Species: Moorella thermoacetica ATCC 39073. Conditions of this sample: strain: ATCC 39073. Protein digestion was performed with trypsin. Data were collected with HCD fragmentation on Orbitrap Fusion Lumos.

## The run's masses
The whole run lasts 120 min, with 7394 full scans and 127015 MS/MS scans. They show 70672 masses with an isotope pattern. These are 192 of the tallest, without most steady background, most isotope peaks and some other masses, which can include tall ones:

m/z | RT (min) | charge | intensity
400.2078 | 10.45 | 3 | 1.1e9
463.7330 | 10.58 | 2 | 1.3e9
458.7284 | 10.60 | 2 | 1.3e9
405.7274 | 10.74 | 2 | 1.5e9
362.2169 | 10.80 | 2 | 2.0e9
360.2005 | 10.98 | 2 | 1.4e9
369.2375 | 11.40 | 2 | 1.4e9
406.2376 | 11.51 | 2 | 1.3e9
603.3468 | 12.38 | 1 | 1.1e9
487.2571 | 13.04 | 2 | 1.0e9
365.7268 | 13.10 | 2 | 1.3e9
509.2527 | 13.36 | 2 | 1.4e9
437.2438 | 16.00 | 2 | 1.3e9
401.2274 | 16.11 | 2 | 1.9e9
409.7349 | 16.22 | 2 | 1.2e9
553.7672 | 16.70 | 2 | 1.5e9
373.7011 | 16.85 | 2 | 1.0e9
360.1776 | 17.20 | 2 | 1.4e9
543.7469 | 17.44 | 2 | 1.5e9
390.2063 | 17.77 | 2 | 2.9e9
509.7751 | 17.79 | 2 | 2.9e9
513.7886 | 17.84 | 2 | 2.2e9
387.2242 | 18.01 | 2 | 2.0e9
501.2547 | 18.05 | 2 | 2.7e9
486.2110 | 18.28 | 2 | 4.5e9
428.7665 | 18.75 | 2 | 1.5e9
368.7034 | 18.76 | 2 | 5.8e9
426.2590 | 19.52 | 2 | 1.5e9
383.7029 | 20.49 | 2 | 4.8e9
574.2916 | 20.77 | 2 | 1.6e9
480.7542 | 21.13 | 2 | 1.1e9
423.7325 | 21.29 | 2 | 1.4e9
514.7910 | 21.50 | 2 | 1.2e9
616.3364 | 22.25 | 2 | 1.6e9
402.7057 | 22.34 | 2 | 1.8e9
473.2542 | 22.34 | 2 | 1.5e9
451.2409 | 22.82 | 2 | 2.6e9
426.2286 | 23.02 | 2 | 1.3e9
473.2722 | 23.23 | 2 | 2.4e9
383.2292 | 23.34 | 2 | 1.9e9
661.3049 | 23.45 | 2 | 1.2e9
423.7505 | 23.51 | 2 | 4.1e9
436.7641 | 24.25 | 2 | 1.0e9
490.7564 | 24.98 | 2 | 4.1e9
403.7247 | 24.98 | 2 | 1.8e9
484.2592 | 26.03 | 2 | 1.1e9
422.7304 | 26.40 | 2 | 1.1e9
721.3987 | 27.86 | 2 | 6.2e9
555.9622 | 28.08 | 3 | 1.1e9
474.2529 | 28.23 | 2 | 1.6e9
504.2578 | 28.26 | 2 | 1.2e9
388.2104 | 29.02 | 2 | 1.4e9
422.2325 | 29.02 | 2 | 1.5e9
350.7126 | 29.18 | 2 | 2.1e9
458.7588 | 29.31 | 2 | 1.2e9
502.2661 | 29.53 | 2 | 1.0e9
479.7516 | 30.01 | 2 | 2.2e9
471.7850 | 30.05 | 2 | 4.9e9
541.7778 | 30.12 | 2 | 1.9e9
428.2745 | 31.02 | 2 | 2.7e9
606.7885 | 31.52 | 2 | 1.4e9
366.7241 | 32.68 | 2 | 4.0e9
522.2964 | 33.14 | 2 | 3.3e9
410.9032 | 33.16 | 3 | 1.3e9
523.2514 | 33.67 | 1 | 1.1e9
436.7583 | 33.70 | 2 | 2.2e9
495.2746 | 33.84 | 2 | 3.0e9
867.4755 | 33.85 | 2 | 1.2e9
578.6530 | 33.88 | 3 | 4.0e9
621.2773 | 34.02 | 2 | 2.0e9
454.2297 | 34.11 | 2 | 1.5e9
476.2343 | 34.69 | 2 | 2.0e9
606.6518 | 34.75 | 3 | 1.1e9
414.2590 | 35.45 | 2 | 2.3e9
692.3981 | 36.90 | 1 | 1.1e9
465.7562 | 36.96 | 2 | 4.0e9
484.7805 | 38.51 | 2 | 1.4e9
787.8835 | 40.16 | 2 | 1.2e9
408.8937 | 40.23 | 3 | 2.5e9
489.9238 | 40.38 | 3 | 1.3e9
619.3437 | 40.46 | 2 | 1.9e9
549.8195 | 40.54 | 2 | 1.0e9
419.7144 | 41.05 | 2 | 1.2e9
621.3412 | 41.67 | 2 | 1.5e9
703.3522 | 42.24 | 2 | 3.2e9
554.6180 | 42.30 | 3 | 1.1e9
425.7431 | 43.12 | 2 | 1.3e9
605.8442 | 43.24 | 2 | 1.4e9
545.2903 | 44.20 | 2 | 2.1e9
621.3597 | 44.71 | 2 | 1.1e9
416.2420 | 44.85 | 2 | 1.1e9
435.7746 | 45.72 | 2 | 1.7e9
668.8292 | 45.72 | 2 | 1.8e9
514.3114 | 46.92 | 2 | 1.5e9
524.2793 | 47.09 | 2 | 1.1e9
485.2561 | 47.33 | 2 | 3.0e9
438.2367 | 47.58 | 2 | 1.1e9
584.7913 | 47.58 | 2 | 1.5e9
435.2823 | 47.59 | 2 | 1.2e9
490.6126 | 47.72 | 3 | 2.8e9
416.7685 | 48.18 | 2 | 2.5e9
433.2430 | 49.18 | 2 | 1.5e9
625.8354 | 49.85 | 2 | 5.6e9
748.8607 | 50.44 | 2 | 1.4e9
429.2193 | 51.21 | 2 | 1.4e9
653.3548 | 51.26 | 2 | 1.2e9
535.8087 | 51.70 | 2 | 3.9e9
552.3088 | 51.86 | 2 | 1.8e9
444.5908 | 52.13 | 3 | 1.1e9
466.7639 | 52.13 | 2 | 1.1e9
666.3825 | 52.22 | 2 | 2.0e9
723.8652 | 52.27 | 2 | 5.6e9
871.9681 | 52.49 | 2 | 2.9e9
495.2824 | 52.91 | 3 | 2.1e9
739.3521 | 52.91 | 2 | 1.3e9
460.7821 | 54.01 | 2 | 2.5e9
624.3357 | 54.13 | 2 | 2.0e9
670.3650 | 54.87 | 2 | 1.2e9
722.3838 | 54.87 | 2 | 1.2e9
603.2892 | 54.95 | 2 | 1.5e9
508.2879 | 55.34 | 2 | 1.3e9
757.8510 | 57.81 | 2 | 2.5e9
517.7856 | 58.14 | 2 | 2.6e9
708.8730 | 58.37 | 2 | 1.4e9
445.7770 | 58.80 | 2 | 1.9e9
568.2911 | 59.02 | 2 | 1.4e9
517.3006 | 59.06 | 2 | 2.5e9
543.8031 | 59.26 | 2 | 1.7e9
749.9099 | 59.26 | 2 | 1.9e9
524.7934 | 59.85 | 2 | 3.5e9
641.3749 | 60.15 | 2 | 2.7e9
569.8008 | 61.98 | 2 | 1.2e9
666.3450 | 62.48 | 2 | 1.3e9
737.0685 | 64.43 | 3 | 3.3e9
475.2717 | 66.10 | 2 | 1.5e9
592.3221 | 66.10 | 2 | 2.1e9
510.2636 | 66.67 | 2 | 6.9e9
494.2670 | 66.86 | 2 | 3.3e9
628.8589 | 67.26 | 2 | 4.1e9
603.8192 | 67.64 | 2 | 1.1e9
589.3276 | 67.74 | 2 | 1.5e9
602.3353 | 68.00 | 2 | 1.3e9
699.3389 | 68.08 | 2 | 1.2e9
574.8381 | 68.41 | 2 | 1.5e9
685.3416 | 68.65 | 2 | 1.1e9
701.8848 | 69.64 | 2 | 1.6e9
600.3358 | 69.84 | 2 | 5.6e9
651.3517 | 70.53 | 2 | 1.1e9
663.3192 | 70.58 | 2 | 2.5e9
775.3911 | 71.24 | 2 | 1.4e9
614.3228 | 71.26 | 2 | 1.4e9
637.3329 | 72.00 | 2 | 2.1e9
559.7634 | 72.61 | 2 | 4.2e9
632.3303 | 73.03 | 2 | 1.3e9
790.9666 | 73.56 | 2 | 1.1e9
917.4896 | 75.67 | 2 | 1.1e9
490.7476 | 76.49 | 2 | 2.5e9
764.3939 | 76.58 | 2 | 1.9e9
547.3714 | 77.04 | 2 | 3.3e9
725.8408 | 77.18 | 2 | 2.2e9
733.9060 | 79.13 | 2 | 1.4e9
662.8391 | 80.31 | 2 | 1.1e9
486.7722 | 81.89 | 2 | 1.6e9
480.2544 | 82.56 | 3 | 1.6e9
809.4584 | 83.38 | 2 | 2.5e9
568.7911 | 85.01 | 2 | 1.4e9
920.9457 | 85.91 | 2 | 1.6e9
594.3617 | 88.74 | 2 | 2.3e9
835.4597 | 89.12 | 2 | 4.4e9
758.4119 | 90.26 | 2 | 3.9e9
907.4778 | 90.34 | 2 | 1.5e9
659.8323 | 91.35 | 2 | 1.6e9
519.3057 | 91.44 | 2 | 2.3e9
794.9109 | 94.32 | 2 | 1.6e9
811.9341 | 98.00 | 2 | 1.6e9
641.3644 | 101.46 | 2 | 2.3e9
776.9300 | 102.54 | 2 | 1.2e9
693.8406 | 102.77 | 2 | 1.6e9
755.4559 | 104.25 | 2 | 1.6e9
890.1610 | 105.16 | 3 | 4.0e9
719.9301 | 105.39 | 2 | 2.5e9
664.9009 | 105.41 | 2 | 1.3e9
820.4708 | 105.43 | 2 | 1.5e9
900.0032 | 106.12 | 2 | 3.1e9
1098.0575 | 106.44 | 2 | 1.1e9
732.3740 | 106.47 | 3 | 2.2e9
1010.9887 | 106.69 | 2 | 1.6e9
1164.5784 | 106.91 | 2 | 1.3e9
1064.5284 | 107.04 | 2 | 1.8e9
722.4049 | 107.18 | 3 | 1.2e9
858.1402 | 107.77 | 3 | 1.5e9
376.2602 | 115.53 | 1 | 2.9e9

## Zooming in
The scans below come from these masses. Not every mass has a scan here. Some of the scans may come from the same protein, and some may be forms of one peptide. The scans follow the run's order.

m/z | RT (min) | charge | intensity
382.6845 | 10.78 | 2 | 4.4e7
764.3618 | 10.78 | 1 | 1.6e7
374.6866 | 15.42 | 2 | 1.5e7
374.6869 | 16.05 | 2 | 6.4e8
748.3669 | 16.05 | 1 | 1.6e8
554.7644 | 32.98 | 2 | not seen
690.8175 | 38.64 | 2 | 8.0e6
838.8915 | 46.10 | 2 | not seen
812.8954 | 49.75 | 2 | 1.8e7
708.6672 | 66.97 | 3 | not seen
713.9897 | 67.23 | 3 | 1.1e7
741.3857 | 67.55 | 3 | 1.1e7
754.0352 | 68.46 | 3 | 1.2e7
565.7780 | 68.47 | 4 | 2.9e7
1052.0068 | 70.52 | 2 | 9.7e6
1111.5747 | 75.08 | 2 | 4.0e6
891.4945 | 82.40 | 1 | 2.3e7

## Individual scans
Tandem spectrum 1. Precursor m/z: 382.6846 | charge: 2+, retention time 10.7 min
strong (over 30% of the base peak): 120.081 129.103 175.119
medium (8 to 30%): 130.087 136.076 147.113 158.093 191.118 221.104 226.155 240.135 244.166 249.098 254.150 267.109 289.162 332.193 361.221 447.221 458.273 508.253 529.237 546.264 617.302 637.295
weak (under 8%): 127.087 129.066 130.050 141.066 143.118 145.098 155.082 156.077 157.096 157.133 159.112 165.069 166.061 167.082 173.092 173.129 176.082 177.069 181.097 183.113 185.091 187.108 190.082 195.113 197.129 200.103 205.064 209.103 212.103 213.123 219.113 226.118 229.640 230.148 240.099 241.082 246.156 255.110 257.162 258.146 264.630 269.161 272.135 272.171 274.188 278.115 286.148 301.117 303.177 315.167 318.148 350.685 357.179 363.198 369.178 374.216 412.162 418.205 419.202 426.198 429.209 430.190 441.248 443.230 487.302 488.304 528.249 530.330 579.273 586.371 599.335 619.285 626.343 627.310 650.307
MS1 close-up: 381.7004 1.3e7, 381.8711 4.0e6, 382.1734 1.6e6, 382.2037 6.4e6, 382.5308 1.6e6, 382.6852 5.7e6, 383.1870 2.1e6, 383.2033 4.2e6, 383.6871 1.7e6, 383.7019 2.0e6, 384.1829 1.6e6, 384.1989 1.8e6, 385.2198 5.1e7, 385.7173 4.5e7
Sequences that fit: {"M[+15.9949]GLDGQK": 0.85}
From: Pyruvate, phosphate dikinase (Moth_0607, Q2RKV2)
Identified fragments: 129.103 y(1)-18, 130.087 y(1)-17, 141.066 b(2)-64, 147.113 y(1), 177.069 a(2), 205.064 b(2), 254.150 b(3)-64, 257.162 y(2)-18, 258.146 y(2)-17, 315.167 y(3)-17, 318.148 b(3), 332.193 y(3), 350.685 prec-64(2+), 369.178 b(4)-64, 426.198 b(5)-64, 429.209 y(4)-18, 430.190 y(4)-17, 447.221 y(4)

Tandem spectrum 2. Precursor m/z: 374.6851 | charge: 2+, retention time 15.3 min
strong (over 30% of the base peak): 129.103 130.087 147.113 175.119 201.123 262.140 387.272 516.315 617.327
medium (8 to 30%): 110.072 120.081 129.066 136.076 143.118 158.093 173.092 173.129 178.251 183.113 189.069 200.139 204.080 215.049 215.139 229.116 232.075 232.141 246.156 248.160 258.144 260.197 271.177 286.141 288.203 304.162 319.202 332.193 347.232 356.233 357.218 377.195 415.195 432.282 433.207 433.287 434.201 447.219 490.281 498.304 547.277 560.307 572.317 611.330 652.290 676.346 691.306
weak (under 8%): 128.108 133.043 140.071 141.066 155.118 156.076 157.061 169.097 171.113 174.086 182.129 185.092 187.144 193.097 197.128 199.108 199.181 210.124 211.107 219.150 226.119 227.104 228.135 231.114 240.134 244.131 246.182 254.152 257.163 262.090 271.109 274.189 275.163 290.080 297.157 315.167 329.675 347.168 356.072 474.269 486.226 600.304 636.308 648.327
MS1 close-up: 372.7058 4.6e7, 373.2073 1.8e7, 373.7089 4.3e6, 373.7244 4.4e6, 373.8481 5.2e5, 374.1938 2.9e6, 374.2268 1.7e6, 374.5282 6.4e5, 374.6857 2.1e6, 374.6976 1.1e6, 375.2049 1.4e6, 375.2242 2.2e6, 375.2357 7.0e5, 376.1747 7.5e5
Relative to scan 1, the neutral mass is about 16.00 Da lighter. Shared peaks include that scan's y(1), y(3) and y(4). Shifted by that mass: scan 1's b(2) to 189.069.
Sequences that fit: {"MGLDGQK": 0.90}
From: Pyruvate, phosphate dikinase (Moth_0607, Q2RKV2)
Identified fragments: 129.103 y(1)-18, 130.087 y(1)-17, 147.113 y(1), 189.069 b(2), 257.163 y(2)-18, 258.144 y(2)-17, 315.167 y(3)-17, 332.193 y(3), 447.219 y(4), 560.307 y(5), 600.304 y(6)-17, 617.327 y(6)

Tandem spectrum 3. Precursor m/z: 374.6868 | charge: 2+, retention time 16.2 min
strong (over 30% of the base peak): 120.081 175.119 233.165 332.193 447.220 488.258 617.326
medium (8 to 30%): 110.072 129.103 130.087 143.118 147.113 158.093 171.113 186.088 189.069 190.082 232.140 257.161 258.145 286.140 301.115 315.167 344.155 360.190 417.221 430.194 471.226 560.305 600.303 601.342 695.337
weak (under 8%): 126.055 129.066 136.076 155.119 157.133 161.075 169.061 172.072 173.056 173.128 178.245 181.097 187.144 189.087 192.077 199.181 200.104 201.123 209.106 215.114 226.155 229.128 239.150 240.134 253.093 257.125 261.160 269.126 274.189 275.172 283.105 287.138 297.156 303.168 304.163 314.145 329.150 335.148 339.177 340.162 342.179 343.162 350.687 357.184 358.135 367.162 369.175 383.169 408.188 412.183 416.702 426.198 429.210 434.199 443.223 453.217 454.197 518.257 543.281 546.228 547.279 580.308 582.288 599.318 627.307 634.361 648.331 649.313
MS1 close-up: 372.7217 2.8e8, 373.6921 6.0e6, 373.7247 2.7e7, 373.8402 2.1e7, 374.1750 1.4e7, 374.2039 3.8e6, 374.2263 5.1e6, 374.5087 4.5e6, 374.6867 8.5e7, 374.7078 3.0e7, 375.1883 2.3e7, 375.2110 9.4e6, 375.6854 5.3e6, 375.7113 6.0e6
The same precursor as scan 2. Recurring here: scan 2's b(2), y(1), y(3), y(4), y(5) and y(6).
Sequences that fit: {"MGLDGQK": 0.99}
From: Pyruvate, phosphate dikinase (Moth_0607, Q2RKV2)
Identified fragments: 129.103 y(1)-18, 130.087 y(1)-17, 147.113 y(1), 161.075 a(2), 189.069 b(2), 257.161 y(2)-18, 258.145 y(2)-17, 275.172 y(2), 286.140 internal GLD, 301.115 internal DGQ, 315.167 y(3)-17, 332.193 y(3), 343.162 internal GLDG, 429.210 y(4)-18, 430.194 y(4)-17, 447.220 y(4), 543.281 y(5)-17, 560.305 y(5), 599.318 y(6)-18, 600.303 y(6)-17, 617.326 y(6)

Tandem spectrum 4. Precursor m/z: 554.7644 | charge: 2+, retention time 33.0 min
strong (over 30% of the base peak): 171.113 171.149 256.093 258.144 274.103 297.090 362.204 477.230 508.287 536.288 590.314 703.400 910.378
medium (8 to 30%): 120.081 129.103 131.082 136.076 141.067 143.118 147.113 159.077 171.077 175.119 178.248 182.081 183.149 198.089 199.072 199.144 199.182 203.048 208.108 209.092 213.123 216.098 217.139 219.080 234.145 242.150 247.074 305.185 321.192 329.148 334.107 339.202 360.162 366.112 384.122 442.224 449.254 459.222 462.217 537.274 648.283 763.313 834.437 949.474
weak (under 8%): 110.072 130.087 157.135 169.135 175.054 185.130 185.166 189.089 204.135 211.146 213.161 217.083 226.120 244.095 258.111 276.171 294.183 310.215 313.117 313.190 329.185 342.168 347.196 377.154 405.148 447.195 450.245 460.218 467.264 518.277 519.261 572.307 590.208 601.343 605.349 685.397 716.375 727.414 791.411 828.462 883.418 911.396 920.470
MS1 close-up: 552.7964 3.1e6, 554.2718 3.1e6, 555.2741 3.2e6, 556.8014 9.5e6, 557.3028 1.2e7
Sequences that fit: {"VVFDADDAEK": 0.99}
From: Pyruvate, phosphate dikinase (Moth_0607, Q2RKV2)
Identified fragments: 120.081 F immonium, 129.103 y(1)-18, 130.087 y(1)-17, 147.113 y(1), 171.149 a(2), 199.144 b(2), 258.144 y(2)-18, 329.185 y(3)-18, 347.196 y(3), 462.217 y(4), 648.283 y(6), 763.313 y(7), 910.378 y(8)

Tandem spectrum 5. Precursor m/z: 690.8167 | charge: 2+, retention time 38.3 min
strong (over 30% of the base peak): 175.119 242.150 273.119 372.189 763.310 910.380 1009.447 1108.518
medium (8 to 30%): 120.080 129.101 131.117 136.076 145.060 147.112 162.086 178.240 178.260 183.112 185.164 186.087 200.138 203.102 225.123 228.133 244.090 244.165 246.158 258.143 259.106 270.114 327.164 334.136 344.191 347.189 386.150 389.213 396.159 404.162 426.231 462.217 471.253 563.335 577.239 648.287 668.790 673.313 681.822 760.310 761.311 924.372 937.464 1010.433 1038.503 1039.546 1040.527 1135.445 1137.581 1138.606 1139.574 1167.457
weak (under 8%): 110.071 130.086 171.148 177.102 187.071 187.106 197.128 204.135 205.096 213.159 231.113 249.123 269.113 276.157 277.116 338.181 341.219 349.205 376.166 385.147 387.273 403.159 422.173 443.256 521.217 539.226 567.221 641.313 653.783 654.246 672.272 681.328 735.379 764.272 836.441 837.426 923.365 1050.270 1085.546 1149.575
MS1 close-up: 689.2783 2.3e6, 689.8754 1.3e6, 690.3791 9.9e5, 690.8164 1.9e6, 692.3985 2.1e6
Compared with scan 4, this peptide measures about 272.10 Da heavier. Shared peaks include that scan's y(1), y(3), y(4), y(6), y(7) and y(8). Moved by the same mass: that scan's b(2) to 471.253 (b(5) here).
Sequences that fit: {"SGQVVFDADDAEK": 0.99}
From: Pyruvate, phosphate dikinase (Moth_0607, Q2RKV2)
Identified fragments: 120.080 F immonium, 129.101 y(1)-18, 130.086 y(1)-17, 145.060 b(2), 147.112 y(1), 258.143 y(2)-18, 273.119 b(3), 276.157 y(2), 344.191 a(4), 347.189 y(3), 372.189 b(4), 462.217 y(4), 471.253 b(5), 577.239 y(5), 648.287 y(6), 681.822 prec-18(2+), 763.310 y(7), 910.380 y(8), 1009.447 y(9), 1108.518 y(10)

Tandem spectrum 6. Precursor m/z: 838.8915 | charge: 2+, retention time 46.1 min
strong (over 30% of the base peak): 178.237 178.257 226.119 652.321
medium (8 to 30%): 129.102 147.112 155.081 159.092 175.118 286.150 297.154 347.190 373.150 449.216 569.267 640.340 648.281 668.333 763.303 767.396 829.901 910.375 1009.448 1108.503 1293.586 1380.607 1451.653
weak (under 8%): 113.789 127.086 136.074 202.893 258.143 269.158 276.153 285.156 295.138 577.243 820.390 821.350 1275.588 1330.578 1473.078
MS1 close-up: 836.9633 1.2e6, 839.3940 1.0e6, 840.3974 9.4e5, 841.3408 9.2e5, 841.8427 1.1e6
Relative to scan 5, the neutral mass is about 296.15 Da heavier. Recurring here: scan 5's y(2), y(3), y(5), y(6), y(7), y(8), y(9) and y(10). Moved by the same mass: scan 5's b(3) to 569.267 (b(7) here), b(4) to 668.333 (b(8) here), b(5) to 767.396 (b(9) here).
Sequences that fit: {"PGAASGQVVFDADDAEK": 0.99}
From: Pyruvate, phosphate dikinase (Moth_0607, Q2RKV2)
Identified fragments: 127.086 a(2), 129.102 y(1)-18, 147.112 y(1), 155.081 b(2), 226.119 b(3), 258.143 y(2)-18, 269.158 a(4), 276.153 y(2), 285.156 internal GQV, 297.154 b(4), 347.190 y(3), 569.267 b(7), 577.243 y(5), 640.340 a(8), 648.281 y(6), 668.333 b(8), 763.303 y(7), 767.396 b(9), 910.375 y(8), 1009.448 y(9), 1108.503 y(10), 1275.588 y(12)-18, 1293.586 y(12), 1330.578 b(14), 1380.607 y(13), 1451.653 y(14)

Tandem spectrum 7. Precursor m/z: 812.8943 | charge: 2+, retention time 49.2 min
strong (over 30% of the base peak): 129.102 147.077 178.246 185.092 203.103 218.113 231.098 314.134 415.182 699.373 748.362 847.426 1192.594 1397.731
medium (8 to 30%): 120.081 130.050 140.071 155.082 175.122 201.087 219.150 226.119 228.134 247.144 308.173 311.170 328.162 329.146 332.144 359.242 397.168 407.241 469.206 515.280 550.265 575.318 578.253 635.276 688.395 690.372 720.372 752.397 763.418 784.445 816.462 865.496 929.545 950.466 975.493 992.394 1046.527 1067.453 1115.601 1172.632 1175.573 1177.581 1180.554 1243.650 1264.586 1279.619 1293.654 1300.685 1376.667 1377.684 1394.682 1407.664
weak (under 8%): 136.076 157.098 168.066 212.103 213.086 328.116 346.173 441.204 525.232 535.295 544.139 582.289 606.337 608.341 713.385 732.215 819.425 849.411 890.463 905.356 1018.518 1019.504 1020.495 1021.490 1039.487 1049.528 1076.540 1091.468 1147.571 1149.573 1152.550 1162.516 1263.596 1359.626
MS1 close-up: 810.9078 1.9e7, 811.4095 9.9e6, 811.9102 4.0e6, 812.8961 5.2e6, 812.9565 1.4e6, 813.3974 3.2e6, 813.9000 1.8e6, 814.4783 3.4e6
Sequences that fit: {"TETTPDDIHGIVQAQ": 0.99}
From: Pyruvate, phosphate dikinase (Moth_0607, Q2RKV2)
Identified fragments: 130.050 y(1)-17, 147.077 y(1), 201.087 y(2)-17, 203.103 a(2), 213.086 b(2)-18, 218.113 y(2), 231.098 b(2), 308.173 internal IHG, 314.134 b(3)-18, 328.116 internal PDD, 328.162 y(3)-18, 329.146 y(3)-17, 332.144 b(3), 346.173 y(3), 407.241 internal HGIV, 415.182 b(4)-18, 525.232 b(10)-18(2+), 578.253 internal PDDIH, 635.276 internal PDDIHG, 752.397 y(7), 865.496 y(8), 1067.453 b(10), 1152.550 a(11), 1162.516 b(11)-18, 1175.573 y(11)-17, 1180.554 b(11), 1192.594 y(11), 1279.619 b(12), 1293.654 y(12), 1376.667 y(13)-18, 1377.684 y(13)-17, 1394.682 y(13), 1407.664 b(13)

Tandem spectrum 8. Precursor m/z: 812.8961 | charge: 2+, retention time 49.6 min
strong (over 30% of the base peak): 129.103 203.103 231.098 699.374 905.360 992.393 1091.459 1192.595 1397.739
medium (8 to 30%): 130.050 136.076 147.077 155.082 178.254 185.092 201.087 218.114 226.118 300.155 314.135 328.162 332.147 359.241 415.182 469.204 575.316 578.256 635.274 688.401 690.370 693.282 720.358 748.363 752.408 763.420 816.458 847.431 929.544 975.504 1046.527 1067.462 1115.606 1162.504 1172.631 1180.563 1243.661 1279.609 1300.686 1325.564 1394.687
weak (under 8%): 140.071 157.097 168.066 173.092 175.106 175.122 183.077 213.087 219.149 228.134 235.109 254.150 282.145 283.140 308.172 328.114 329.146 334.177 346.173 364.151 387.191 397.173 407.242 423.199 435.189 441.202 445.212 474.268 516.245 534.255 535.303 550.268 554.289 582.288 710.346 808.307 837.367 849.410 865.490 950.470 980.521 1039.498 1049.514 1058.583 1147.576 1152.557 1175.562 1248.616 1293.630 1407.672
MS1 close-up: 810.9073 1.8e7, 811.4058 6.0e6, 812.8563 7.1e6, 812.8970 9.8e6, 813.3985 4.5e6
The same precursor as scan 7 and at about the same time. Shared peaks include scan 7's y(1), y(2), y(3), y(7), y(8), y(11), y(12) and y(13).
Sequences that fit: {"TETTPDDIHGIVQAQ": 0.99}
From: Pyruvate, phosphate dikinase (Moth_0607, Q2RKV2)
Identified fragments: 130.050 y(1)-17, 147.077 y(1), 201.087 y(2)-17, 203.103 a(2), 213.087 b(2)-18, 218.114 y(2), 231.098 b(2), 282.145 internal TTP-18, 300.155 internal TTP, 308.172 internal IHG, 314.135 b(3)-18, 328.114 internal PDD, 328.162 y(3)-18, 329.146 y(3)-17, 332.147 b(3), 346.173 y(3), 407.242 internal HGIV, 415.182 b(4)-18, 423.199 internal DIHG, 578.256 internal PDDIH, 752.408 y(7), 865.490 y(8), 980.521 y(9), 1067.462 b(10), 1152.557 a(11), 1175.562 y(11)-17, 1180.563 b(11), 1192.595 y(11), 1279.609 b(12), 1293.630 y(12), 1394.687 y(13), 1407.672 b(13)

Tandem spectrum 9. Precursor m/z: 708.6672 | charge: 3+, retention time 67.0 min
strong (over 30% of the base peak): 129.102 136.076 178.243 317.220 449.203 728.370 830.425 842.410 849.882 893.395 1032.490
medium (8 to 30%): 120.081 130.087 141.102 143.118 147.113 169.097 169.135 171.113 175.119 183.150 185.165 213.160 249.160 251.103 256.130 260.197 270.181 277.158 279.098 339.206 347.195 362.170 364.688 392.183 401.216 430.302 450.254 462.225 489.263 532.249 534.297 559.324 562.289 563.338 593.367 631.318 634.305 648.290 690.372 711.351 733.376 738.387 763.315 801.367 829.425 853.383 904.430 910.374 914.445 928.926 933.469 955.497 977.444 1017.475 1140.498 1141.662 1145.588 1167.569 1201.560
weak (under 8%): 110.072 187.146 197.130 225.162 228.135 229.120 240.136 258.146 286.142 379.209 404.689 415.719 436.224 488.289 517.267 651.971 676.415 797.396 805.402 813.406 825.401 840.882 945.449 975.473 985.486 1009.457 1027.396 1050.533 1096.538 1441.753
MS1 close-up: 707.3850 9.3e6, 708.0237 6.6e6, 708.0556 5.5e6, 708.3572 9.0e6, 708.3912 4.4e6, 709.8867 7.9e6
Sequences that fit: no peptide assigned

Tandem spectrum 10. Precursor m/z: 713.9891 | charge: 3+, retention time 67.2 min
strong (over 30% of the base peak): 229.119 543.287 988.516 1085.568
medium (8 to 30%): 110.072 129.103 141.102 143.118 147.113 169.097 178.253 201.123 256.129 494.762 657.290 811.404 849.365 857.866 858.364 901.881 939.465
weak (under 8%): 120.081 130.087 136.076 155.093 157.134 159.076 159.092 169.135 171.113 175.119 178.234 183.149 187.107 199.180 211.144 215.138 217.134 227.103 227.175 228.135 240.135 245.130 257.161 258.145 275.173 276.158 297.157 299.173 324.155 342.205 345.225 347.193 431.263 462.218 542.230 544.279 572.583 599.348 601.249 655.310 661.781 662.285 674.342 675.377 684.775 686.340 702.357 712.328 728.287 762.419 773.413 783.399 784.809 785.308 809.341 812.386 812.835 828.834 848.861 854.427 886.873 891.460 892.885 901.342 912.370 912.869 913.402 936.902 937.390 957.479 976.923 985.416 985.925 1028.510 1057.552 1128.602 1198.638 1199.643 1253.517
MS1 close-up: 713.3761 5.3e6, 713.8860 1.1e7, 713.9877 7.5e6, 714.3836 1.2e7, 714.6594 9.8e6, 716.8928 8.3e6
Sequences that fit: {"GLPASPGAASGQVVFDADDAEK with a calcium ion in place of two protons (+37.947 Da); the site is not settled": 0.40}
From: Pyruvate, phosphate dikinase (Moth_0607, Q2RKV2), if the peptide is right
Identified fragments: 120.081 F immonium, 129.103 y(1)-18, 130.087 y(1)-17, 143.118 a(2), 147.113 y(1), 171.113 b(2), 258.145 y(2)-18, 276.158 y(2), 347.193 y(3), 462.218 y(4), 657.290 y(20)(3+), 809.341 y(16)(2+), 848.861 y(17)-18(2+), 849.365 y(17)-18(2+) M+1, 857.866 y(17)(2+), 858.364 y(17)(2+) M+1, 936.902 y(19)(2+), 976.923 y(20)-17(2+), 985.416 y(20)(2+), 985.925 y(20)(2+) M+1

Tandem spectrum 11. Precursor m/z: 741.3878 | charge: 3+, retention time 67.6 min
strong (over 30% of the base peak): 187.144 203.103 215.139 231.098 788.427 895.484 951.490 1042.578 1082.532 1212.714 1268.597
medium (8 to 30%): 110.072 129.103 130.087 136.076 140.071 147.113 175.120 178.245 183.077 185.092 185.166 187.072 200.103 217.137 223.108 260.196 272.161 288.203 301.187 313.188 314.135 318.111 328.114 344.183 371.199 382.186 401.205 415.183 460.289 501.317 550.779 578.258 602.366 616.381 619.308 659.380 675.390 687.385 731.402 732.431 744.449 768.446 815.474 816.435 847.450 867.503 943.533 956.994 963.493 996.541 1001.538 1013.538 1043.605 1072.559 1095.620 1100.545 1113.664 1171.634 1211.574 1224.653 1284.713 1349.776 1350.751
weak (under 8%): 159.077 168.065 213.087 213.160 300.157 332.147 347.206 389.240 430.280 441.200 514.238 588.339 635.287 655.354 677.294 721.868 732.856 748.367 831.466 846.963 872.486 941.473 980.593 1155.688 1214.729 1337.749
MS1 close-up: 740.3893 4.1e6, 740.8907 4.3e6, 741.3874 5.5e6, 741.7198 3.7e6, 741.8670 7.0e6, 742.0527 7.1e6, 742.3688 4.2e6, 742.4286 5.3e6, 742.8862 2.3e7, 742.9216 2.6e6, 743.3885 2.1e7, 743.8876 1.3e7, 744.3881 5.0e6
Relative to scan 8, this peptide measures about 597.36 Da heavier. Shared peaks include that scan's b(2) and b(3). Shifted by that mass: scan 8's y(1) to 744.449 (y(7) here), y(2) to 815.474 (y(8) here), y(3) to 943.533 (y(9) here), y(7) to 1349.776 (y(13) here).
Sequences that fit: {"TETTPDDIHGIVQAQGVLTAR": 0.99}
From: Pyruvate, phosphate dikinase (Moth_0607, Q2RKV2)
Identified fragments: 110.072 H immonium, 175.120 y(1), 203.103 a(2), 213.087 b(2)-18, 231.098 b(2), 300.157 internal TTP, 314.135 b(3)-18, 328.114 internal PDD, 332.147 b(3), 347.206 y(3), 415.183 b(4)-18, 441.200 internal PDDI, 460.289 y(4), 578.258 internal PDDIH, 616.381 y(6), 675.390 y(13)(2+), 744.449 y(7), 815.474 y(8), 846.963 y(16)(2+), 895.484 y(17)(2+), 943.533 y(9), 996.541 y(19)(2+), 1155.688 y(11), 1212.714 y(12), 1349.776 y(13)
Another precursor seems to contribute: TLGEMYGETAAAIR/2 at m/z 741.87, with 215.139 b(2), 272.161 b(3), 288.203 y(2), 401.205 b(4), 430.280 y(4), 501.317 y(5), 602.366 y(6), 788.427 y(8), 951.490 y(9), 1082.532 y(10), 1211.574 y(11), 1268.597 y(12)

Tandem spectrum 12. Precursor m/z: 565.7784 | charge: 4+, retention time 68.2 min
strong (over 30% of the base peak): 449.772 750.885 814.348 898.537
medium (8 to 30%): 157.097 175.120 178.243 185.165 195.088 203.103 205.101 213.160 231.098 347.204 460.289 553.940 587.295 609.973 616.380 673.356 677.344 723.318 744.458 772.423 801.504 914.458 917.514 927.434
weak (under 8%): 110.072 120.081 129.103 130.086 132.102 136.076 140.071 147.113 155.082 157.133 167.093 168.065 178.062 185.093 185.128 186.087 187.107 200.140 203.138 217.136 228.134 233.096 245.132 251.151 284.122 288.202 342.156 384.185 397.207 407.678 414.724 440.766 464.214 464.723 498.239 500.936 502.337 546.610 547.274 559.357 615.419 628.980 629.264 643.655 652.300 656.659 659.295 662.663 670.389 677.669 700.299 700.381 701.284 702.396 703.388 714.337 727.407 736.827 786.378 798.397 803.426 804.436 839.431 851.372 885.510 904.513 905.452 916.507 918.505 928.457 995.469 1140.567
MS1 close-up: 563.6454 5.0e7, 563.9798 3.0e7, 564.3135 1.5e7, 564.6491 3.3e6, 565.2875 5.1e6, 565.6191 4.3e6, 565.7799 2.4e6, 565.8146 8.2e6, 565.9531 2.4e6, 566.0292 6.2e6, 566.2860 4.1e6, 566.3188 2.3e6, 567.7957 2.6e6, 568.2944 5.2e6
Relative to scan 11, the neutral mass is about 37.94 Da heavier. The peaks in common include that scan's b(2), y(1), y(3), y(4) and y(6). Moved by the same mass, divided by the ion's charge: that scan's y(17)(2+) to 914.458.
Sequences that fit: {"TETTPDDIHGIVQAQGVLTAR plus a calcium ion in place of two protons (+37.947 Da), site not determined": 0.90}
From: Pyruvate, phosphate dikinase (Moth_0607, Q2RKV2)
Identified fragments: 110.072 H immonium, 175.120 y(1), 203.103 a(2), 231.098 b(2), 347.204 y(3), 460.289 y(4), 559.357 y(5), 609.973 y(17)(3+), 616.380 y(6), 643.655 y(18)(3+), 659.295 b(12)(2+), 677.344 y(19)(3+), 723.318 b(13)(2+), 727.407 y(7)-17, 814.348 b(15)-17(2+), 851.372 b(16)(2+), 905.452 y(17)-18(2+), 914.458 y(17)(2+)

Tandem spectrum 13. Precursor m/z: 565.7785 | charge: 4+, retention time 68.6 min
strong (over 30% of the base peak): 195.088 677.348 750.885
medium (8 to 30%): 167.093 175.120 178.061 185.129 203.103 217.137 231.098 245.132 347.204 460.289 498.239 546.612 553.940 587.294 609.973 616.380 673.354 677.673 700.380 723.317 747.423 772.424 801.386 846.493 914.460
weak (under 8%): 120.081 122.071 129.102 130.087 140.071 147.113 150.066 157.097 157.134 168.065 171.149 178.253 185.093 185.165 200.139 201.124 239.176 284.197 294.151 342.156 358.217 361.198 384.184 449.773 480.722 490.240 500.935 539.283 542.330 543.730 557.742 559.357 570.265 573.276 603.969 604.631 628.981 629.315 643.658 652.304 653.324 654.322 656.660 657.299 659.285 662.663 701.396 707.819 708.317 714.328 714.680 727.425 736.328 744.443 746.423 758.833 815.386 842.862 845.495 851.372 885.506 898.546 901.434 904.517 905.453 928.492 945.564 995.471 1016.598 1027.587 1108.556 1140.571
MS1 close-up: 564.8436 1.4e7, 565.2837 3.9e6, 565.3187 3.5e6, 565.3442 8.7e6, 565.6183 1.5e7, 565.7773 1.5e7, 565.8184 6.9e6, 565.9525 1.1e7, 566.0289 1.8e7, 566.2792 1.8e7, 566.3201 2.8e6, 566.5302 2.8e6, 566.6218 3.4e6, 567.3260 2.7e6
Same precursor as scan 12 and at about the same time. Recurring here: that scan's y(3), y(4), y(5), y(6), y(17)(2+), y(17)(3+), y(18)(3+) and y(19)(3+).
Sequences that fit: {"TETTPDDIHGIVQAQGVLTAR plus a calcium ion in place of two protons (+37.947 Da), site not determined": 0.90}
From: Pyruvate, phosphate dikinase (Moth_0607, Q2RKV2)
Identified fragments: 175.120 y(1), 203.103 a(2), 231.098 b(2), 347.204 y(3), 460.289 y(4), 539.283 y(15)(3+), 542.330 y(5)-17, 559.357 y(5), 609.973 y(17)(3+), 616.380 y(6), 643.658 y(18)(3+), 659.285 b(12)(2+), 677.348 y(19)(3+), 723.317 b(13)(2+), 744.443 y(7), 758.833 b(14)(2+), 842.862 b(16)-17(2+), 851.372 b(16)(2+), 905.453 y(17)-18(2+), 914.460 y(17)(2+)

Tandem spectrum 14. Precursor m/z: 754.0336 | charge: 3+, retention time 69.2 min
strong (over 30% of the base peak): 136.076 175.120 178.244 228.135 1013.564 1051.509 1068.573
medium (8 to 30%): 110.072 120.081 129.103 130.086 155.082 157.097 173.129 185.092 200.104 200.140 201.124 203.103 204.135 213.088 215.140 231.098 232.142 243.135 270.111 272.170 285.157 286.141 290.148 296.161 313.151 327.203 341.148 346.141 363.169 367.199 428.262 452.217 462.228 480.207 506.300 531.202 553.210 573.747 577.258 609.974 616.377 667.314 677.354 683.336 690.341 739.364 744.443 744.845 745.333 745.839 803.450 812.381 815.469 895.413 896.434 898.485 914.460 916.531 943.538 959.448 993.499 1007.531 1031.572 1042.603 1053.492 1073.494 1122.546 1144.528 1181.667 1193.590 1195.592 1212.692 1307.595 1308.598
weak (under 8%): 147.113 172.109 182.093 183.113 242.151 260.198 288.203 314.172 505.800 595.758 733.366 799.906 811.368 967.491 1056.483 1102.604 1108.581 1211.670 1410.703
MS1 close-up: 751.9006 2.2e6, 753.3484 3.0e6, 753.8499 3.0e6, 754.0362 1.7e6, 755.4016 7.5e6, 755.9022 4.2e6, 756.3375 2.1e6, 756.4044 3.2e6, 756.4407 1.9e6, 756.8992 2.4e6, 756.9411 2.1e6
Same neutral mass as scan 12, at another charge. Shared peaks include scan 12's b(2), y(1), y(6) and y(17)(2+).
Sequences that fit: {"TETTPDDIHGIVQAQGVLTAR plus a calcium ion in place of two protons (+37.947 Da), site not determined": 0.90}
From: Pyruvate, phosphate dikinase (Moth_0607, Q2RKV2)
Identified fragments: 110.072 H immonium, 175.120 y(1), 203.103 a(2), 213.088 b(2)-18, 231.098 b(2), 553.210 b(10)(2+), 616.377 y(6), 744.443 y(7), 799.906 y(15)-17(2+), 815.469 y(8), 914.460 y(17)(2+), 943.538 y(9), 1042.603 y(10), 1212.692 y(12)

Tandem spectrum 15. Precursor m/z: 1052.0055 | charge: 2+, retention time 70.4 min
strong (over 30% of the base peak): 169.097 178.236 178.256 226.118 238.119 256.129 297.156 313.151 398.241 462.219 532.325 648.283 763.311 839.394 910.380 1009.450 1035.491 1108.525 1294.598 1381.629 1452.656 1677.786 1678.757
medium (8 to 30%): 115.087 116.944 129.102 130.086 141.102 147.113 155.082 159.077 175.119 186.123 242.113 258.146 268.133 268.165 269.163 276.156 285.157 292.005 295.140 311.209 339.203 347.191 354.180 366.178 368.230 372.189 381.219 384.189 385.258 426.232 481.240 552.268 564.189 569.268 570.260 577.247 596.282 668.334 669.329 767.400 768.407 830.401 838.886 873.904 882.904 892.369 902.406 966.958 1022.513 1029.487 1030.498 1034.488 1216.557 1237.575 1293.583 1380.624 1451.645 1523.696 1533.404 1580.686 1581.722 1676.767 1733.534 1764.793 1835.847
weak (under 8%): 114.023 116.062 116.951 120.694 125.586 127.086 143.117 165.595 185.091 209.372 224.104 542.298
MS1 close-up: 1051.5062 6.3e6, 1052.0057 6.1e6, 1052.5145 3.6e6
Relative to scan 6, this peptide measures about 426.23 Da heavier. Shared peaks include scan 6's y(2), y(3), y(5), y(6), y(7), y(8), y(9) and y(10).
Sequences that fit: {"GLPASPGAASGQ[+0.9840]VVFDADDAEK": 0.90}
From: Pyruvate, phosphate dikinase (Moth_0607, Q2RKV2)
Identified fragments: 129.102 y(1)-18, 130.086 y(1)-17, 143.117 a(2), 147.113 y(1), 224.104 internal SPG-18, 226.118 internal PGA, 238.119 internal PAS-18, 242.113 internal SPG, 256.129 internal PAS, 258.146 y(2)-18, 268.165 b(3), 276.156 y(2), 297.156 internal PGAA, 311.209 a(4), 313.151 internal ASPG, 339.203 b(4), 347.191 y(3), 384.189 internal PGAAS, 398.241 a(5), 426.232 b(5), 462.219 y(4), 481.240 internal PASPGA, 577.247 y(5), 648.283 y(6), 763.311 y(7), 839.394 y(17)(2+), 873.904 y(18)-18(2+), 882.904 y(18)(2+), 892.369 y(8)-18, 910.380 y(8), 966.958 y(20)(2+), 1009.450 y(9), 1108.525 y(10), 1237.575 y(11), 1294.598 y(12), 1381.629 y(13), 1452.656 y(14), 1523.696 y(15), 1580.686 y(16), 1677.786 y(17), 1764.793 y(18), 1835.847 y(19)

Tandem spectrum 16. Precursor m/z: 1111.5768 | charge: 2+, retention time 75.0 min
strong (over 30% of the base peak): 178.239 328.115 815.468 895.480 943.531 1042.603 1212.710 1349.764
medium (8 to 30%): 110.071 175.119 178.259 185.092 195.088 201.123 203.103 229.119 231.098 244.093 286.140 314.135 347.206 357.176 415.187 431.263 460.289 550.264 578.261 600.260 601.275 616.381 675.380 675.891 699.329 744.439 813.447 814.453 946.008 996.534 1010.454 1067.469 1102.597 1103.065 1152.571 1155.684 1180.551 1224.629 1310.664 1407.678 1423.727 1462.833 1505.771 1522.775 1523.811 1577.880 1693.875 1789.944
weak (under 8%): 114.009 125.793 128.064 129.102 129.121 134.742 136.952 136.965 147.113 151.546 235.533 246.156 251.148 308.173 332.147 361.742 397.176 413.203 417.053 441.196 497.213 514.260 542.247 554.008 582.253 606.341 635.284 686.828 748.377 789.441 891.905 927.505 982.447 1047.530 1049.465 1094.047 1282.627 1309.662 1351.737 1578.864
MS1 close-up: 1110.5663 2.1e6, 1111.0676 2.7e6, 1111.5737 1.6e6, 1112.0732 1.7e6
Same neutral mass as scan 11, at another charge, but 7 min later. Recurring here: scan 11's y(8), y(9), y(11), y(12), y(13), y(13)(2+), y(17)(2+) and y(19)(2+).
Sequences that fit: {"TETTPDDIHGIVQAQGVLTAR": 0.99}
From: Pyruvate, phosphate dikinase (Moth_0607, Q2RKV2)
Identified fragments: 110.071 H immonium, 175.119 y(1), 195.088 internal HG, 201.123 internal DI-28, 203.103 a(2), 229.119 internal DI, 231.098 b(2), 246.156 y(2), 308.173 internal IHG, 314.135 b(3)-18, 328.115 internal PDD, 332.147 b(3), 347.206 y(3), 415.187 b(4)-18, 441.196 internal PDDI, 460.289 y(4), 578.261 internal PDDIH, 616.381 y(6), 635.284 internal PDDIHG, 675.380 y(13)(2+), 744.439 y(7), 789.441 y(15)(2+), 815.468 y(8), 895.480 y(17)(2+), 943.531 y(9), 946.008 y(18)(2+), 982.447 a(9), 996.534 y(19)(2+), 1010.454 b(9), 1042.603 y(10), 1049.465 b(10)-18, 1067.469 b(10), 1103.065 prec-17(2+), 1155.684 y(11), 1180.551 b(11), 1212.710 y(12), 1349.764 y(13), 1407.678 b(13), 1462.833 y(14), 1577.880 y(15), 1789.944 y(17)

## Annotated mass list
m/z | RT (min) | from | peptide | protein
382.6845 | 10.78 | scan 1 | M[+15.9949]GLDGQK | Pyruvate, phosphate dikinase (Q2RKV2)
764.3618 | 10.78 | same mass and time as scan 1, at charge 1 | M[+15.9949]GLDGQK | Pyruvate, phosphate dikinase (Q2RKV2)
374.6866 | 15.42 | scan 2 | MGLDGQK | Pyruvate, phosphate dikinase (Q2RKV2)
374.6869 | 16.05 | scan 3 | MGLDGQK | Pyruvate, phosphate dikinase (Q2RKV2)
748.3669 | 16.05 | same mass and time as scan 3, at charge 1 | MGLDGQK | Pyruvate, phosphate dikinase (Q2RKV2)
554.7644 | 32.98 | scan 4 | VVFDADDAEK | Pyruvate, phosphate dikinase (Q2RKV2)
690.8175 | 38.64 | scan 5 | SGQVVFDADDAEK | Pyruvate, phosphate dikinase (Q2RKV2)
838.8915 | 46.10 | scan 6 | PGAASGQVVFDADDAEK | Pyruvate, phosphate dikinase (Q2RKV2)
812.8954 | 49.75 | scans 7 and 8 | TETTPDDIHGIVQAQ | Pyruvate, phosphate dikinase (Q2RKV2)
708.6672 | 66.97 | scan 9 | unknown | -
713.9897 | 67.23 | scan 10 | GLPASPGAASGQVVFDADDAEK plus a calcium ion in place of two protons (+37.947 Da), site not determined (only a guess) | Pyruvate, phosphate dikinase (Q2RKV2), if the peptide is right
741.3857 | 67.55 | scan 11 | TETTPDDIHGIVQAQGVLTAR | Pyruvate, phosphate dikinase (Q2RKV2)
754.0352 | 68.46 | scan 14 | TETTPDDIHGIVQAQGVLTAR, carrying a calcium ion in place of two protons (+37.947 Da) at an undetermined site | Pyruvate, phosphate dikinase (Q2RKV2)
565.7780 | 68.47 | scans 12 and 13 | TETTPDDIHGIVQAQGVLTAR plus a calcium ion in place of two protons (+37.947 Da), site not determined | Pyruvate, phosphate dikinase (Q2RKV2)
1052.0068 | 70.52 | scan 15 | GLPASPGAASGQ[+0.9840]VVFDADDAEK | Pyruvate, phosphate dikinase (Q2RKV2)
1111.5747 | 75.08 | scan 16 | TETTPDDIHGIVQAQGVLTAR | Pyruvate, phosphate dikinase (Q2RKV2)
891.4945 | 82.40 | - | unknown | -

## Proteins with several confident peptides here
- Scans 1, 2, 3, 4, 5, 6, 7, 8, 11, 12, 13, 14, 15 and 16: 7 peptides of Pyruvate, phosphate dikinase (Moth_0607, Q2RKV2). These scans cover residues 394-422 and 428-448 of its 884 residues. Scan 10 may belong here too.